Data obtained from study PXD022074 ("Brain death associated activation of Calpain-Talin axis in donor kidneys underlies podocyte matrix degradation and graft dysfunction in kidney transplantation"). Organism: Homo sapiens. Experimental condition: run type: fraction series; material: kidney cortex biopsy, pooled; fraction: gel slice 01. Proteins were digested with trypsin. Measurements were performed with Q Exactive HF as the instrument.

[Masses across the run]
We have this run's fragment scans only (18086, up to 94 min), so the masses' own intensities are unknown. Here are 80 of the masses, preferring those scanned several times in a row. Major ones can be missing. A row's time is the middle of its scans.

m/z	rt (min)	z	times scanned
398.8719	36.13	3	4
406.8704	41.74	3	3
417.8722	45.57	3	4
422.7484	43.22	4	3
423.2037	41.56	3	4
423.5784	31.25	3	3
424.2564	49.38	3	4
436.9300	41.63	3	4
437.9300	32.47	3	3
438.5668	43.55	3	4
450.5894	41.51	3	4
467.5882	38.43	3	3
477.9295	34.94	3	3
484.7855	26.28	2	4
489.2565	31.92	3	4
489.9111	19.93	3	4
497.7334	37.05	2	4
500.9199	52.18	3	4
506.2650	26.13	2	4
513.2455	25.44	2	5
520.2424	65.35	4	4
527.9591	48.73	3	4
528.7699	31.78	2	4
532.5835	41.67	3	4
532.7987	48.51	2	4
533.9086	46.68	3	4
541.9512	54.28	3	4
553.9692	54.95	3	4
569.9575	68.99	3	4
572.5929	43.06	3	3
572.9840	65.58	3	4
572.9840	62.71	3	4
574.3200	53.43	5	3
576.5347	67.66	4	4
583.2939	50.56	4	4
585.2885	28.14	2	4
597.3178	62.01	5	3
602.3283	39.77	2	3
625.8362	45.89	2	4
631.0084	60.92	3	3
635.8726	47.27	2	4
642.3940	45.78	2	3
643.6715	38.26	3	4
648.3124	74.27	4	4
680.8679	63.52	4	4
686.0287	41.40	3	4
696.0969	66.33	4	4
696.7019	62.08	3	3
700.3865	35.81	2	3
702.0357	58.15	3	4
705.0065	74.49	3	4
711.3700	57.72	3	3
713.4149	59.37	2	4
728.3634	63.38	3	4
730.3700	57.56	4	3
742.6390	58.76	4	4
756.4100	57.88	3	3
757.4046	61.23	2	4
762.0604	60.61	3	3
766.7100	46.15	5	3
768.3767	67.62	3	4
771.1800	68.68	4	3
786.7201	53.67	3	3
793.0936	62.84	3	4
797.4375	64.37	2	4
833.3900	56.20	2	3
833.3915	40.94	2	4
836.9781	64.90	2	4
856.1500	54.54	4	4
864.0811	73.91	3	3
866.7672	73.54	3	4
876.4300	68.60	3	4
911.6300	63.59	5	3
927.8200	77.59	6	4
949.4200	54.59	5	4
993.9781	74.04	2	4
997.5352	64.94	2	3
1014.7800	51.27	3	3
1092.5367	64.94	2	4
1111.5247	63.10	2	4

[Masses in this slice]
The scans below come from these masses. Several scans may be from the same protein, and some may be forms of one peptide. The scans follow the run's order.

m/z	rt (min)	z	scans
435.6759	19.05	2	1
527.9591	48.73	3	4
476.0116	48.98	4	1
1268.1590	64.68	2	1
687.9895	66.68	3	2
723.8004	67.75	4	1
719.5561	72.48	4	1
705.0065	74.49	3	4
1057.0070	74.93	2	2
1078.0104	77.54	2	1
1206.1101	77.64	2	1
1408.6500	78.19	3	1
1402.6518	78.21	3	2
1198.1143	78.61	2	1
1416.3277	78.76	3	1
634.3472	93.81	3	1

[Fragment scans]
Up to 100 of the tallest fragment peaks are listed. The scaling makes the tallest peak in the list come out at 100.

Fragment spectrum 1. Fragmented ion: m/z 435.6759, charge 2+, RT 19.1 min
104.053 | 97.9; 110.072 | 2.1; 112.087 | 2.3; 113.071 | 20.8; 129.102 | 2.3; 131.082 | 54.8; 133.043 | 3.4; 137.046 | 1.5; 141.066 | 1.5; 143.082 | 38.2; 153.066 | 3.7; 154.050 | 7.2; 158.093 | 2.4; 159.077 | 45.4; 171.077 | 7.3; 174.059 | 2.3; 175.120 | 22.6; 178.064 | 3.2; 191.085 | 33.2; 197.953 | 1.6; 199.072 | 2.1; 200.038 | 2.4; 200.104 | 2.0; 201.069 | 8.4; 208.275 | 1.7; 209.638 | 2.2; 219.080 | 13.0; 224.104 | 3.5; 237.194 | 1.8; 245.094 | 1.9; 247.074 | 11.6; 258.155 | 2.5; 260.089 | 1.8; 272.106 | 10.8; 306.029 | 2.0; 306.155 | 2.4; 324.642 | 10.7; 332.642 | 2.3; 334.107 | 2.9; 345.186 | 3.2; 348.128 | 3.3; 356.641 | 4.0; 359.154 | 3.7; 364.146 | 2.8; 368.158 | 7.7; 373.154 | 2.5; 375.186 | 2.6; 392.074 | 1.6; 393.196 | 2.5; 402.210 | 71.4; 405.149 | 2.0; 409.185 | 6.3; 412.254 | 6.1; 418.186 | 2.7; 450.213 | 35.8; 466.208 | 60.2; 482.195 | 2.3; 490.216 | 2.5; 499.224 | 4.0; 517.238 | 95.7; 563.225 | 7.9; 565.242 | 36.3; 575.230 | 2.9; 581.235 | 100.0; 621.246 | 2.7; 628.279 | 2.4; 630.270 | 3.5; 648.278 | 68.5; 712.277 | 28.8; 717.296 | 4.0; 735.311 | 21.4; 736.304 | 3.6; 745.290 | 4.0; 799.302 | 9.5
Marked peaks: 175.12 y1, 409.19 y3, 466.21 y4, 581.24 y5, 712.28 y6, 356.64 y6++, 799.30 y7, 159.08 b2, 405.15 b4, 158.09 y1-NH3, 258.16 y2-CH4SO, 345.19 y3-CH4SO, 402.21 y4-CH4SO, 517.24 y5-CH4SO, 563.23 y5-H2O, 648.28 y6-CH4SO, 324.64 y6-CH4SO++, 348.13 y6-NH3++, 735.31 y7-CH4SO, 141.07 b2-H2O, 272.11 b3-H2O, 131.08 a2, 191.09 int SM-CO, 201.07 int SM-H2O, 219.08 int SM, 247.07 int MD, 260.09 int DGS, 334.11 int SMD, 104.05 Imm-M, 112.09 Imm-R-NH3
Shortlist:
#1 ASMDGSM[Oxidation]R | almost certain, 98%

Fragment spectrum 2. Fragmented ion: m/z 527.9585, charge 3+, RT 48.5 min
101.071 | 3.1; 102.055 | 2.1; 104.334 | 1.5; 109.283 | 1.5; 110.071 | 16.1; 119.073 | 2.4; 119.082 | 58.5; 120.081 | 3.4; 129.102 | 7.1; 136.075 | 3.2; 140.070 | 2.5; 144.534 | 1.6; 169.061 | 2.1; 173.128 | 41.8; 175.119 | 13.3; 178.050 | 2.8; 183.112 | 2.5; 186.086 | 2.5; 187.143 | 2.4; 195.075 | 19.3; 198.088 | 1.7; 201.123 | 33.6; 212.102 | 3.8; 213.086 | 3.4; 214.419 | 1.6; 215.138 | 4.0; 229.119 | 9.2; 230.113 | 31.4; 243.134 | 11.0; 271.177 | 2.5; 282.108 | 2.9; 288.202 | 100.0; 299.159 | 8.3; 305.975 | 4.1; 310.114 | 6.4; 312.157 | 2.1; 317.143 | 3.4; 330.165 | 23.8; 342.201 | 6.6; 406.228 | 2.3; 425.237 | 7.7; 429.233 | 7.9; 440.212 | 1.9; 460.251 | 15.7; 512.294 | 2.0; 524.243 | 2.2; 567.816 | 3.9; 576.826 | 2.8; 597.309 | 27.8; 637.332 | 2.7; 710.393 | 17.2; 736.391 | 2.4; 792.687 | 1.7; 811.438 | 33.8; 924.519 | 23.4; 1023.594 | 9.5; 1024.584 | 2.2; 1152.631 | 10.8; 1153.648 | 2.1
Marked peaks: 175.12 y1, 288.20 y2, 460.25 y4, 597.31 y5, 299.16 y5++, 710.39 y6, 811.44 y7, 406.23 y7++, 924.52 y8, 1023.59 y9, 512.29 y9++, 1152.63 y10, 576.83 y10++, 230.11 b2, 317.14 b3, 271.18 y2-NH3, 567.82 y10-H2O++, 212.10 b2-H2O, 213.09 b2-NH3, 173.13 int SI-CO, 183.11 int SI-H2O, 187.14 int LT-CO, 201.12 int SI, 215.14 int LT, 229.12 int EV, 243.13 int IE, 310.11 int HGD, 312.16 int SIE-H2O, 330.17 int SIE, 342.20 int IEV, 429.23 int SIEV, 101.07 Imm-Q, 102.06 Imm-E, 110.07 Imm-H
Shortlist:
#1 TQSIEVLTLHGDIR | almost certain, 99%

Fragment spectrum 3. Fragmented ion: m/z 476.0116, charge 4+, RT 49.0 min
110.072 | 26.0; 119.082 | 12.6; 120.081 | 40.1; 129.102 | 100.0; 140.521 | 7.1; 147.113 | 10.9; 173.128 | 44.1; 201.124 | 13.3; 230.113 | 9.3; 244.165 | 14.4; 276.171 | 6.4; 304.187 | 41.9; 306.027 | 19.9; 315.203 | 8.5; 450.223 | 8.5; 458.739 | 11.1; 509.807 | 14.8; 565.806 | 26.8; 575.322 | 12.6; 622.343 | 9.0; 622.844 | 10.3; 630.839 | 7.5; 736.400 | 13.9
Relative to scan 2, this peptide measures about 319.16 Da heavier. Shared peaks include that scan's b2. Moved by the same mass, divided by the ion's charge: scan 2's y5++ to 458.74 (y7++ here), y7++ to 565.81 (y9++ here), y10++ to 736.40 (y12++ here).
Marked peaks: 304.19 y4++, 458.74 y7++, 565.81 y9++, 622.34 y10++, 736.40 y12++, 230.11 b2, 450.22 y7-NH3++, 110.07 Imm-H, 622.84 y10++ isotope
Shortlist:
#1 TQSIEVLTLHGDIRYR | highly likely, 90%

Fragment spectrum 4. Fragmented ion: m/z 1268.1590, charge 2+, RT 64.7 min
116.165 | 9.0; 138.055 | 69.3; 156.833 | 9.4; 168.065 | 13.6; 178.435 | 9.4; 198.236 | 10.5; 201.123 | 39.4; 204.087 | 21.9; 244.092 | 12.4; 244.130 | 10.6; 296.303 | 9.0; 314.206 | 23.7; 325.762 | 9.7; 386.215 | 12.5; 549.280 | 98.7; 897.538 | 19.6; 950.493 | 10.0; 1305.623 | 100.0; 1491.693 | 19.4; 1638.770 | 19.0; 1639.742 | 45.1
Marked peaks: 386.22 y3, 549.28 y4, 1305.62 y11, 1491.69 y12, 1638.77 y13, 201.12 b2, 314.21 b3, 897.54 b8, 244.09 int QD, 244.13 int DK
Shortlist:
#1 TVIVQDKIFWPC[Carbamidomethyl]GLTIDYPNR | highly likely, 90%

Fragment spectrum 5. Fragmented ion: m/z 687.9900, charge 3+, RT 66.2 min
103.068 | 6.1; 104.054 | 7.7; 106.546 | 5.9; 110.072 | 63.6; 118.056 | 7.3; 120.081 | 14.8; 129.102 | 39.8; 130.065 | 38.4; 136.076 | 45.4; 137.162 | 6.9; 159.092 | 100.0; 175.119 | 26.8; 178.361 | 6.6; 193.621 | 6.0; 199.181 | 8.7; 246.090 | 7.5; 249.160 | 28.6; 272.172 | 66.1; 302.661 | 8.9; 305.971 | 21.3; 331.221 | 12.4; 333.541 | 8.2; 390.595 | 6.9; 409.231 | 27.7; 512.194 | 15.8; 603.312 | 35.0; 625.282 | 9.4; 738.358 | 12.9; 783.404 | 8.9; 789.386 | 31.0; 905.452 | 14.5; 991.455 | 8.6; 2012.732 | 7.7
Marked peaks: 175.12 y1, 272.17 y2, 409.23 y3, 603.31 y5, 789.39 y6, 991.46 y8, 246.09 b2, 512.19 b4, 625.28 b5, 738.36 b6, 104.05 Imm-M, 110.07 Imm-H, 120.08 Imm-F, 159.09 Imm-W
Shortlist:
#1 MNEHLLFWSDWGHHPR | almost certain, 99%

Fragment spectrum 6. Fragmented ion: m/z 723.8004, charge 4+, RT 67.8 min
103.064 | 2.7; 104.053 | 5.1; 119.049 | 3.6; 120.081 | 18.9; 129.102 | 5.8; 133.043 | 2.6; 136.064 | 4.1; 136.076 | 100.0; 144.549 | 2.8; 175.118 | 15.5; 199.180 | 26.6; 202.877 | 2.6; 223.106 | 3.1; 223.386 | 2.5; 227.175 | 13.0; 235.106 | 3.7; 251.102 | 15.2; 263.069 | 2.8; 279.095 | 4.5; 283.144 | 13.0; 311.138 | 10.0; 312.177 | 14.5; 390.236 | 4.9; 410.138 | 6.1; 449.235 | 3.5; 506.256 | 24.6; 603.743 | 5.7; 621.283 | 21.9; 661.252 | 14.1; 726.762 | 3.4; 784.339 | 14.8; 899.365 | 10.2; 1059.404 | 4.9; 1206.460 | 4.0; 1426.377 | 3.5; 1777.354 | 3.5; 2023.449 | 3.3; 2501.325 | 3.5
Marked peaks: 175.12 y1, 312.18 y2, 449.24 y3, 506.26 y4, 621.28 y5, 784.34 y6, 899.37 y7, 1059.40 y8, 1206.46 y9, 603.74 y9++, 661.25 y10++, 227.18 b2, 390.24 b3, 199.18 a2, 223.11 int SY-CO, 251.10 int SY, 263.07 int M[Oxidation]D, 279.10 int DY, 283.14 int YF-CO, 311.14 int YF, 410.14 int FM[Oxidation]D, 104.05 Imm-M, 120.08 Imm-F, 133.04 Imm-C(cam), 136.08 Imm-Y
Shortlist:
#1 LLYFM[Oxidation]DSYLDYMDFC[Carbamidomethyl]DYN[Deamidated]GHHR | highly likely, 85%
#2 LLYFMDSYLDYM[Oxidation]DFC[Carbamidomethyl]DYN[Deamidated]GHHR | less likely, 10%

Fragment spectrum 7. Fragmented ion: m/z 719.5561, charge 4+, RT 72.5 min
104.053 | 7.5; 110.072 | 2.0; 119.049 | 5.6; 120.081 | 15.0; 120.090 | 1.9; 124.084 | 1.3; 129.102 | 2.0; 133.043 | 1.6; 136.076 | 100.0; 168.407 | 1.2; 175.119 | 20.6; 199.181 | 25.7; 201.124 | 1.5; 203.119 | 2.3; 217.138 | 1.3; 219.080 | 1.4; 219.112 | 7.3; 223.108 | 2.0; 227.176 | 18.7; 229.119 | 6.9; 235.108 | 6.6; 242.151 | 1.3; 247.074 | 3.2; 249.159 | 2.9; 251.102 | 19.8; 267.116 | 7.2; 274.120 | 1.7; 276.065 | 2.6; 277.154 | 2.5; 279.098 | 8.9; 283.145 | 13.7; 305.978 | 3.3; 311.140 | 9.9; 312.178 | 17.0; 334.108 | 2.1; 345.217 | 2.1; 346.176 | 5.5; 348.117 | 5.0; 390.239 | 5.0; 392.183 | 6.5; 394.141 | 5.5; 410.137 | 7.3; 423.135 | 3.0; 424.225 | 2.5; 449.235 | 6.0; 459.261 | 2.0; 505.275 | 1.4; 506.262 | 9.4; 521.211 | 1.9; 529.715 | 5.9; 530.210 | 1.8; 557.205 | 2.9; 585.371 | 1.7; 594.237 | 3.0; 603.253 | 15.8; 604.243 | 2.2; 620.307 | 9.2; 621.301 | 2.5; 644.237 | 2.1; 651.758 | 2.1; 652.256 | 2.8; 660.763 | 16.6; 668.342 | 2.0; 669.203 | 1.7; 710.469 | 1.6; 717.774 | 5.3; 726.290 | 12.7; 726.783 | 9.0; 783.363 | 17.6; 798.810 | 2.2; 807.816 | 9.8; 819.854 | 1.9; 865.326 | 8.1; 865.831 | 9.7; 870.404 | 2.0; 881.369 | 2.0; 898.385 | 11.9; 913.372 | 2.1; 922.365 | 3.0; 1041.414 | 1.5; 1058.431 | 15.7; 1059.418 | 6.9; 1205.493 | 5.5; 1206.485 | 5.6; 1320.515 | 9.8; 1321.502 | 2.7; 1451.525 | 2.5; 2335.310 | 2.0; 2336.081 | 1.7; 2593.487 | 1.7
Compared with scan 6, this peptide measures about 16.98 Da lighter. Shared peaks include scan 6's b2, b3, y1, y2, y3 and y4.
Marked peaks: 175.12 y1, 312.18 y2, 449.24 y3, 506.26 y4, 620.31 y5, 392.18 y6++, 898.39 y7, 1058.43 y8, 529.72 y8++, 1205.49 y9, 603.25 y9++, 1320.52 y10, 660.76 y10++, 726.29 y11++, 807.82 y12++, 865.33 y13++, 227.18 b2, 390.24 b3, 668.34 b5, 783.36 b6, 870.40 b7, 881.37 y7-NH3, 1041.41 y8-NH3, 521.21 y8-NH3++, 594.24 y9-H2O++, 651.76 y10-H2O++, 652.26 y10-NH3++, 717.77 y11-NH3++, 798.81 y12-H2O++, 913.37 y14-NH3++, 199.18 a2, 201.12 int LD-CO, 219.08 int MD-CO, 223.11 int SY-CO, 229.12 int LD, 247.07 int MD, 249.16 int LY-CO, 251.10 int SY, 276.07 int C[Carbamidomethyl]D, 277.15 int LY, 279.10 int DY, 283.15 int YF-CO, 311.14 int YF, 334.11 int MDS, 394.14 int FMD, 410.14 int DYM, 423.14 int DFC[Carbamidomethyl], 424.23 int LYF, 557.21 int YFMD, 104.05 Imm-M, 110.07 Imm-H, 120.08 Imm-F, 133.04 Imm-C(cam), 136.08 Imm-Y, 865.83 y13++ isotope
Shortlist:
#1 LLYFMDSYLDYMDFC[Carbamidomethyl]DYNGHHR | almost certain, 99%

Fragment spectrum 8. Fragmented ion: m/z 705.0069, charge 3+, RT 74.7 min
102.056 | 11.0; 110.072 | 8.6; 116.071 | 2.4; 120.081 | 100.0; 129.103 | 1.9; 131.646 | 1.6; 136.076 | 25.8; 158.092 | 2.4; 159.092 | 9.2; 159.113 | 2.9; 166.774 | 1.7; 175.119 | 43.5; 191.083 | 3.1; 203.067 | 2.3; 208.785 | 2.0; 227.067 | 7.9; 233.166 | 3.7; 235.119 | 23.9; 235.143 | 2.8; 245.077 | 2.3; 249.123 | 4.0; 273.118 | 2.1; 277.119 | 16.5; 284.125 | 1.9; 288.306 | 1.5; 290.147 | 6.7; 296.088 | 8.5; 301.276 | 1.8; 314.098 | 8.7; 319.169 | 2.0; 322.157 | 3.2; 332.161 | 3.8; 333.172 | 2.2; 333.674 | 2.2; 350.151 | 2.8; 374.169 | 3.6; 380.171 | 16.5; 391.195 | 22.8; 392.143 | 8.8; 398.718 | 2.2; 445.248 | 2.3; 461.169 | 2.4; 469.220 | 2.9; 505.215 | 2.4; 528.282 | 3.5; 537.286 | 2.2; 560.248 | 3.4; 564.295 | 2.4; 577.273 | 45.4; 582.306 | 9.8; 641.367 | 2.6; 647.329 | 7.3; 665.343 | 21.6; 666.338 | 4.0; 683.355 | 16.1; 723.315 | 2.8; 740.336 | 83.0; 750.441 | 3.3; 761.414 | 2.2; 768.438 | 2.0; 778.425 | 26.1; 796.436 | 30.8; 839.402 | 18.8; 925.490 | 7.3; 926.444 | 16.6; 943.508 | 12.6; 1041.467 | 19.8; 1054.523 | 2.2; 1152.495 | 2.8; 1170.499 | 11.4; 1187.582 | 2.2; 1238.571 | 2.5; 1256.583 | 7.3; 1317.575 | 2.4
Marked peaks: 175.12 y1, 290.15 y2, 391.20 y3, 577.27 y4, 740.34 y5, 839.40 y6, 926.44 y7, 1041.47 y8, 1170.50 y9, 1317.58 y10, 235.12 b2, 469.22 b4, 582.31 b5, 683.36 b6, 796.44 b7, 398.72 b7++, 943.51 b8, 1187.58 b10, 158.09 y1-NH3, 273.12 y2-NH3, 374.17 y3-NH3, 560.25 y4-NH3, 723.32 y5-NH3, 1152.50 y9-H2O, 380.17 b3-H2O, 564.30 b5-H2O, 665.34 b6-H2O, 333.17 b6-H2O++, 778.43 b7-H2O, 925.49 b8-H2O, 1256.58 b11-H2O, 768.44 a7, 203.07 int DS, 227.07 int ED-H2O, 245.08 int ED, 249.12 int FE-CO, 277.12 int FE, 322.16 int YW-CO, 332.16 int PYA, 350.15 int YW, 392.14 int FED, 445.25 int PYAL, 102.06 Imm-E, 110.07 Imm-H, 120.08 Imm-F, 136.08 Imm-Y, 159.09 Imm-W
Shortlist:
#1 HPYALTLFEDSVYWTDR | almost certain, 99%

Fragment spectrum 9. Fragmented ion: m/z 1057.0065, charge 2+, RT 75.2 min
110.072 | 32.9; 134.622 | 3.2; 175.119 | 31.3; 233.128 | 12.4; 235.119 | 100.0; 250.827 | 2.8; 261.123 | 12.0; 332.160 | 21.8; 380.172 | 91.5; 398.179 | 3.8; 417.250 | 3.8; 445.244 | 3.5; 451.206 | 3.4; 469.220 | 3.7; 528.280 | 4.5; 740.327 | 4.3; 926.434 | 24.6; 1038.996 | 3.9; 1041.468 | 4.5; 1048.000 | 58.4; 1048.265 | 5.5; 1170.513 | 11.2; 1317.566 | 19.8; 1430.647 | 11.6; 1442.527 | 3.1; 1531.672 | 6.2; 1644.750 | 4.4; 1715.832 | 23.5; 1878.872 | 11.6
Same neutral mass as scan 8, at another charge and at about the same time. The peaks in common include scan 8's b2, b4, y1, y5, y7, y8, y9 and y10.
Marked peaks: 175.12 y1, 740.33 y5, 926.43 y7, 1041.47 y8, 1170.51 y9, 1317.57 y10, 1430.65 y11, 1715.83 y14, 1878.87 y15, 235.12 b2, 398.18 b3, 469.22 b4, 380.17 b3-H2O, 451.21 b4-H2O, 1048.00 precursor-H2O++, 233.13 int PY-CO, 261.12 int PY, 332.16 int PYA, 445.24 int PYAL, 110.07 Imm-H
Shortlist:
#1 HPYALTLFEDSVYWTDR | almost certain, 99%

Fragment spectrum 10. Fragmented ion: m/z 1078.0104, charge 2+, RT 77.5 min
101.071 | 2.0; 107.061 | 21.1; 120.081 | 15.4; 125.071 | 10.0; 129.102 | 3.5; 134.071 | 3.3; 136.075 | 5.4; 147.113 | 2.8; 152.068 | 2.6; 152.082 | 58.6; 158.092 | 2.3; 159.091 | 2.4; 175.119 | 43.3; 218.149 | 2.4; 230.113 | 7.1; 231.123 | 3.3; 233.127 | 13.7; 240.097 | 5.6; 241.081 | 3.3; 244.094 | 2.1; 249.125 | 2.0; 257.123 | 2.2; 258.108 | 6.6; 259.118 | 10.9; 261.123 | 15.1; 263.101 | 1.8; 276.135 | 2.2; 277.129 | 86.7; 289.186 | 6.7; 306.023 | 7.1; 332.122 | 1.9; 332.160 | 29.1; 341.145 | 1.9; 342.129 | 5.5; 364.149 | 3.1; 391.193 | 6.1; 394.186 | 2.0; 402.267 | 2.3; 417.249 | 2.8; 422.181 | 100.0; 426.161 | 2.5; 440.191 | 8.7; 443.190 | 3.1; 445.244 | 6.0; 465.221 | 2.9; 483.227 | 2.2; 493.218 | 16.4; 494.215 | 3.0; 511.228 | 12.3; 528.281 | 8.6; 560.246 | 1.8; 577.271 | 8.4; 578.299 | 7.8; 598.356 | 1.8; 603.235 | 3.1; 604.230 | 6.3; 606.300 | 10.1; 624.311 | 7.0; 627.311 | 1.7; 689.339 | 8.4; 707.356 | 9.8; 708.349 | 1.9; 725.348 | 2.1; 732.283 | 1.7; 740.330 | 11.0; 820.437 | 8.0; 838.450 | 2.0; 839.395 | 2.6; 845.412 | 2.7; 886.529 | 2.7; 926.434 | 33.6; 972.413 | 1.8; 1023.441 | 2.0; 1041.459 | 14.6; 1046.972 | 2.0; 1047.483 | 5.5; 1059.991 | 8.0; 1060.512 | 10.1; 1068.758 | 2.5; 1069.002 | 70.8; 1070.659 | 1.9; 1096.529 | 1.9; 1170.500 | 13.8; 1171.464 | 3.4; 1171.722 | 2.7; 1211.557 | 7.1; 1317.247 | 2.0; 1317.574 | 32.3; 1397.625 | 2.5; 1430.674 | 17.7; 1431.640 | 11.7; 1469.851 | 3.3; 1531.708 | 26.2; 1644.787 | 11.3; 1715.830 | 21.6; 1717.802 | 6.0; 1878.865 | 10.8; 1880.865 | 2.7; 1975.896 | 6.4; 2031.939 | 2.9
Relative to scan 8, the neutral mass is about 42.01 Da heavier. The peaks in common include scan 8's y3, y4, y5, y6, y7, y8, y9 and y10. Moved by the same mass: that scan's b2 to 277.13, b4 to 511.23, b5 to 624.31, b6 to 725.35, b7 to 838.45.
Marked peaks: 175.12 y1, 391.19 y3, 577.27 y4, 740.33 y5, 839.40 y6, 926.43 y7, 1041.46 y8, 1170.50 y9, 1317.57 y10, 1430.67 y11, 1531.71 y12, 1644.79 y13, 1715.83 y14, 1878.87 y15, 277.13 b2, 440.19 b3, 511.23 b4, 624.31 b5, 725.35 b6, 838.45 b7, 708.35 b12++, 158.09 y1-NH3, 560.25 y4-NH3, 1023.44 y8-H2O, 259.12 b2-H2O, 422.18 b3-H2O, 493.22 b4-H2O, 606.30 b5-H2O, 707.36 b6-H2O, 820.44 b7-H2O, 1096.53 b9-H2O, 1211.56 b10-H2O, 152.08 a1, 1069.00 precursor-H2O++, 233.13 int PY-CO, 261.12 int PY, 332.16 int PYA, 445.24 int PYAL, 120.08 Imm-F, 136.08 Imm-Y, 159.09 Imm-W
Shortlist:
#1 [Acetyl]-HPYALTLFEDSVYWTDR | more likely than not, 80%

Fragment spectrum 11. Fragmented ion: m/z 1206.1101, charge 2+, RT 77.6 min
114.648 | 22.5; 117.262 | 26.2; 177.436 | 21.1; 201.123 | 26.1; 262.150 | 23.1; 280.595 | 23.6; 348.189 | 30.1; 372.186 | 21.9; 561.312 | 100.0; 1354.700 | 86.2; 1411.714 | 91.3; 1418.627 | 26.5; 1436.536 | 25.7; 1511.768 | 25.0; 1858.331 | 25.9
Marked peaks: 262.15 y2, 561.31 y4, 201.12 b2, 348.19 b3
Shortlist:
#1 TVFASISM[Oxidation]VGPSMNLALDWISR | less likely, 35%
#2 TVFASISMVGPSM[Oxidation]NLALDWISR | less likely, 20%

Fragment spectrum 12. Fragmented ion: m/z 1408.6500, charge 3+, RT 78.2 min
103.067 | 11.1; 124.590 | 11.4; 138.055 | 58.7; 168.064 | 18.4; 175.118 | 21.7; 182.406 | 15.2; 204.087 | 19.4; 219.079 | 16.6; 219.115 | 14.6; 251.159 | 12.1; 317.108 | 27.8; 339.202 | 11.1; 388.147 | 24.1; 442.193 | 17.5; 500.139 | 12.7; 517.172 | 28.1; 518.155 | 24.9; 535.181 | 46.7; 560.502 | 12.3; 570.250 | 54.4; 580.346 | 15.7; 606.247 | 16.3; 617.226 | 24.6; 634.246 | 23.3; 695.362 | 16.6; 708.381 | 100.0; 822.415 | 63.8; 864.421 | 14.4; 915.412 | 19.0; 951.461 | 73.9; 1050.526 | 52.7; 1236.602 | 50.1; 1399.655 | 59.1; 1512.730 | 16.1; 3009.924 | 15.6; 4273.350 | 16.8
Marked peaks: 175.12 y1, 708.38 y6, 822.42 y7, 951.46 y8, 1050.53 y9, 1236.60 y10, 1399.66 y11, 1512.73 y12, 317.11 b3, 388.15 b4, 535.18 b5, 634.25 b6, 915.41 b9, 517.17 b5-H2O, 518.16 b5-NH3, 570.25 b6-CH4SO, 617.23 b6-NH3, 219.08 int AM[Oxidation], 339.20 int PIAG, 580.35 int PIAGIQ
Shortlist:
#1 SNDAM[Oxidation]VPIAGIQN[Deamidated]GLDVEFDDAEQYIYWVENPGEIHR via the M+2 peak | more likely than not, 70%
#2 SNDAM[Oxidation]VPIAGIQNGLDVEFDDAEQYIYWVENPGEIHR via the M+3 peak | less likely, 10%

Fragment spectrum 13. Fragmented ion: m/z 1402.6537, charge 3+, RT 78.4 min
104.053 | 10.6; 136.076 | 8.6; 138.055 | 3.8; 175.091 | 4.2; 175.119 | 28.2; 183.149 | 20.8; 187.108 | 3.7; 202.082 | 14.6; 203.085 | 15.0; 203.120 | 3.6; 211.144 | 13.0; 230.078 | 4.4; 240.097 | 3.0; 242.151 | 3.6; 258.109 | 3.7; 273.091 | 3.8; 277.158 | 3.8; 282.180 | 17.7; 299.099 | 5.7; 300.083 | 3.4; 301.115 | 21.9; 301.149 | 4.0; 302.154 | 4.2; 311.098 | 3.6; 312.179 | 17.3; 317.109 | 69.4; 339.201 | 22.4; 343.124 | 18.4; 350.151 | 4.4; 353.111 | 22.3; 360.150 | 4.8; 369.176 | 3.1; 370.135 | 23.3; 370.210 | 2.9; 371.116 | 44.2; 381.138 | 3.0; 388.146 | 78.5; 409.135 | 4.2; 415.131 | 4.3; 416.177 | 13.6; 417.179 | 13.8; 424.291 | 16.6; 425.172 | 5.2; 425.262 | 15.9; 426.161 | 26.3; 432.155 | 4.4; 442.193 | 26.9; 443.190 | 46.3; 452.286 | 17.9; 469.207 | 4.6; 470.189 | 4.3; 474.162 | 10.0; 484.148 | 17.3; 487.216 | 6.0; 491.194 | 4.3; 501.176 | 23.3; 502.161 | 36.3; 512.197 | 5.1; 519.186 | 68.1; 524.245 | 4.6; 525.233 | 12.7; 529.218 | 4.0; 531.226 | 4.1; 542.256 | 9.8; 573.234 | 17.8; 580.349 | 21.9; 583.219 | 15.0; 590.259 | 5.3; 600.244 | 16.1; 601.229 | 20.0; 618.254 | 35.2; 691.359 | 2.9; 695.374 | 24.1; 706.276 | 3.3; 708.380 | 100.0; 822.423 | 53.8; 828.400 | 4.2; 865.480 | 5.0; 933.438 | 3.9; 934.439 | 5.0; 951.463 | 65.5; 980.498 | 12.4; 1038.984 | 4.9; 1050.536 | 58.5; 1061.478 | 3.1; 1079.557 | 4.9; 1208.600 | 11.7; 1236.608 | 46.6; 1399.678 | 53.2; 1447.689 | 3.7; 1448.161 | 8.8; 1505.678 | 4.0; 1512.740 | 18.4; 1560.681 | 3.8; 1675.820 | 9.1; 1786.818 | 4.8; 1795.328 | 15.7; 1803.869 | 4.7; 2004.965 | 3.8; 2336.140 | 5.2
Marked peaks: 175.12 y1, 312.18 y2, 425.26 y3, 708.38 y6, 822.42 y7, 951.46 y8, 1050.54 y9, 1236.61 y10, 1399.68 y11, 1675.82 y13, 1803.87 y14, 202.08 b2, 317.11 b3, 388.15 b4, 519.19 b5, 618.25 b6, 828.40 b8, 691.36 y6-NH3, 934.44 y8-NH3, 1560.68 y26-NH3++, 299.10 b3-H2O, 300.08 b3-NH3, 370.14 b4-H2O, 371.12 b4-NH3, 501.18 b5-H2O, 502.16 b5-NH3, 600.24 b6-H2O, 601.23 b6-NH3, 360.15 a4, 491.19 a5, 590.26 a6, 175.09 int AM-CO, 183.15 int PI-CO, 203.09 int AM, 211.14 int PI, 230.08 int ND, 240.10 int EQ-H2O, 242.15 int IQ, 258.11 int EQ, 282.18 int PIA, 301.12 int NDA, 302.15 int AMV, 339.20 int PIAG, 350.15 int YW, 370.21 int AGIQ, 417.18 int DAMV, 432.16 int NDAM, 452.29 int PIAGI, 580.35 int PIAGIQ, 104.05 Imm-M, 136.08 Imm-Y
Shortlist:
#1 SNDAMVPIAGIQN[Deamidated]GLDVEFDDAEQYIYWVENPGEIHR | about even, 60%
#2 SNDAMVPIAGIQNGLDVEFDDAEQYIYWVENPGEIHR via the M+1 peak | less likely, 15%
#3 SNDAMVPIAGIQNGLDVEFDDAEQ[Deamidated]YIYWVENPGEIHR | less likely, 5%

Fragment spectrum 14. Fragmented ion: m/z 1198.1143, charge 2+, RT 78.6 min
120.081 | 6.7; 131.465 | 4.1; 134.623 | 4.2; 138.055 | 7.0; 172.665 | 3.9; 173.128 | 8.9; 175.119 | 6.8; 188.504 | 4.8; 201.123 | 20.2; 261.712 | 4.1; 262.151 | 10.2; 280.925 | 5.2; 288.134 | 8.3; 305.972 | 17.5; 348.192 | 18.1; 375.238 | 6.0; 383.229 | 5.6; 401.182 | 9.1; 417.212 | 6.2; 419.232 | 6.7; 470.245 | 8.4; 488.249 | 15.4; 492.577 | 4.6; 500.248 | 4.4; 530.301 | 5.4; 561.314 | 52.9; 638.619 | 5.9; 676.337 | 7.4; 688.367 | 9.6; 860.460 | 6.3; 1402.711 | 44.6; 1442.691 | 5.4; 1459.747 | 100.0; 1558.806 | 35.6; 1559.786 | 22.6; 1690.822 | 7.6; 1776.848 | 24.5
Marked peaks: 175.12 y1, 262.15 y2, 375.24 y3, 561.31 y4, 676.34 y5, 860.46 y7, 1402.71 y12, 1459.75 y13, 1558.81 y14, 1776.85 y16, 201.12 b2, 348.19 b3, 419.23 b4, 1442.69 y13-NH3, 488.25 b5-H2O, 688.37 b7-H2O, 173.13 a2, 120.08 Imm-F
Shortlist:
#1 TVFASISMVGPSMNLALDWISR | almost certain, 99%

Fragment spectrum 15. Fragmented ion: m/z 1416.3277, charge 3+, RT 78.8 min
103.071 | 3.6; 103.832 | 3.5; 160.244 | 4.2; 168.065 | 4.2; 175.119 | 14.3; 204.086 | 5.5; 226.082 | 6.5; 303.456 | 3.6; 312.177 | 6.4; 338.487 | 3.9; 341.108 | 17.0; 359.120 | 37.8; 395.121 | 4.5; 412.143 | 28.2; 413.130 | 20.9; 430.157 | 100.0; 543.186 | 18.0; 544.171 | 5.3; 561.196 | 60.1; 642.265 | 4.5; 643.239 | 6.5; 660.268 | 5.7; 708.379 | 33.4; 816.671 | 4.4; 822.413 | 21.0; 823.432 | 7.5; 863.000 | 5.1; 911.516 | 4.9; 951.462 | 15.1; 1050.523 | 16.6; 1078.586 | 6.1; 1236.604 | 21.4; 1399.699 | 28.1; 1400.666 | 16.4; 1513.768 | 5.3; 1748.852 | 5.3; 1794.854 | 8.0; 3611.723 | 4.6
Marked peaks: 175.12 y1, 312.18 y2, 708.38 y6, 822.41 y7, 951.46 y8, 1050.52 y9, 1236.60 y10, 1399.70 y11, 359.12 b3, 430.16 b4, 561.20 b5, 660.27 b6, 226.08 b2-H2O, 341.11 b3-H2O, 412.14 b4-H2O, 413.13 b4-NH3, 543.19 b5-H2O, 544.17 b5-NH3, 642.27 b6-H2O, 643.24 b6-NH3
Shortlist:
#1 [Acetyl]-SNDAMVPIAGIQNGLDVEFDDAEQYIYWVENPGEIHR | less likely, 35%

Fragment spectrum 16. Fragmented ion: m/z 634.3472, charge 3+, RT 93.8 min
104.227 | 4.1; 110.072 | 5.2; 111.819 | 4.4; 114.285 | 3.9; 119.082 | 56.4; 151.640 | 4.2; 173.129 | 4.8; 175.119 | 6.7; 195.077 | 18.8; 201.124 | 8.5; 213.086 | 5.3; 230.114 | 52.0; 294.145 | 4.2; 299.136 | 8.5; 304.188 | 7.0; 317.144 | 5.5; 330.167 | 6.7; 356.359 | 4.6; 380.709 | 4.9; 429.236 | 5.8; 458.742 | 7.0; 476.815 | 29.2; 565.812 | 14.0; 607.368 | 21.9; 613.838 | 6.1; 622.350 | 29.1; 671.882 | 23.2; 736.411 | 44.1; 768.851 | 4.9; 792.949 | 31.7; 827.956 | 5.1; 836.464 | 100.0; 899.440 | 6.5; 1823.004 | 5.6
The same neutral mass as scan 3, at another charge, but 45 min later. The peaks in common include scan 3's b2, y4++, y7++, y9++, y10++ and y12++.
Marked peaks: 175.12 y1, 607.37 y4, 304.19 y4++, 458.74 y7++, 565.81 y9++, 622.35 y10++, 671.88 y11++, 736.41 y12++, 792.95 y13++, 836.46 y14++, 230.11 b2, 317.14 b3, 899.44 y7-NH3, 613.84 y10-NH3++, 827.96 y14-NH3++, 213.09 b2-NH3, 299.14 b3-H2O, 173.13 int SI-CO, 201.12 int SI, 330.17 int SIE, 429.24 int SIEV, 110.07 Imm-H
Shortlist:
#1 TQSIEVLTLHGDIRYR | almost certain, 99%

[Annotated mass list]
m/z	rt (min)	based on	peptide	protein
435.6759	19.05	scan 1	ASMDGSM[Oxidation]R	LRP2
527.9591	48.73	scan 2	TQSIEVLTLHGDIR	LRP2
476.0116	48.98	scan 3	TQSIEVLTLHGDIRYR	LRP2
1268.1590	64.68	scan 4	TVIVQDKIFWPC[Carbamidomethyl]GLTIDYPNR	LRP2
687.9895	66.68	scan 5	MNEHLLFWSDWGHHPR	LRP2
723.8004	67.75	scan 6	LLYFM[Oxidation]DSYLDYMDFC[Carbamidomethyl]DYN[Deamidated]GHHR (site uncertain)	LRP2
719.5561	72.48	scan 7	LLYFMDSYLDYMDFC[Carbamidomethyl]DYNGHHR	LRP2
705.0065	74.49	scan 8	HPYALTLFEDSVYWTDR	LRP2
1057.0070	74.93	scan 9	HPYALTLFEDSVYWTDR	LRP2
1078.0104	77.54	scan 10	[Acetyl]-HPYALTLFEDSVYWTDR (uncertain)	LRP2, if the peptide is right
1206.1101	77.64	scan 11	TVFASISM[Oxidation]VGPSMNLALDWISR (only a guess)	LRP2, if the peptide is right
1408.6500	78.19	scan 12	SNDAM[Oxidation]VPIAGIQN[Deamidated]GLDVEFDDAEQYIYWVENPGEIHR via the M+2 peak (uncertain)	LRP2, if the peptide is right
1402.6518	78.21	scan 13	SNDAMVPIAGIQN[Deamidated]GLDVEFDDAEQYIYWVENPGEIHR (uncertain)	LRP2
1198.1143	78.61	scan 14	TVFASISMVGPSMNLALDWISR	LRP2
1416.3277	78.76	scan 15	[Acetyl]-SNDAMVPIAGIQNGLDVEFDDAEQYIYWVENPGEIHR (only a guess)	LRP2, if the peptide is right
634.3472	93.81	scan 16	TQSIEVLTLHGDIRYR	LRP2

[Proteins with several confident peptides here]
- Scans 1, 2, 3, 4, 5, 6, 7, 8, 9, 13, 14 and 16: 9 peptides of Low-density lipoprotein receptor-related protein 2 (LRP2, P98164). These scans cover residues 1563-1578, 1582-1632, 1644-1660, 1767-1803, 1812-1833 and 1842-1857 of its 4655 residues. Scans 10, 11, 12 and 15 may belong here too.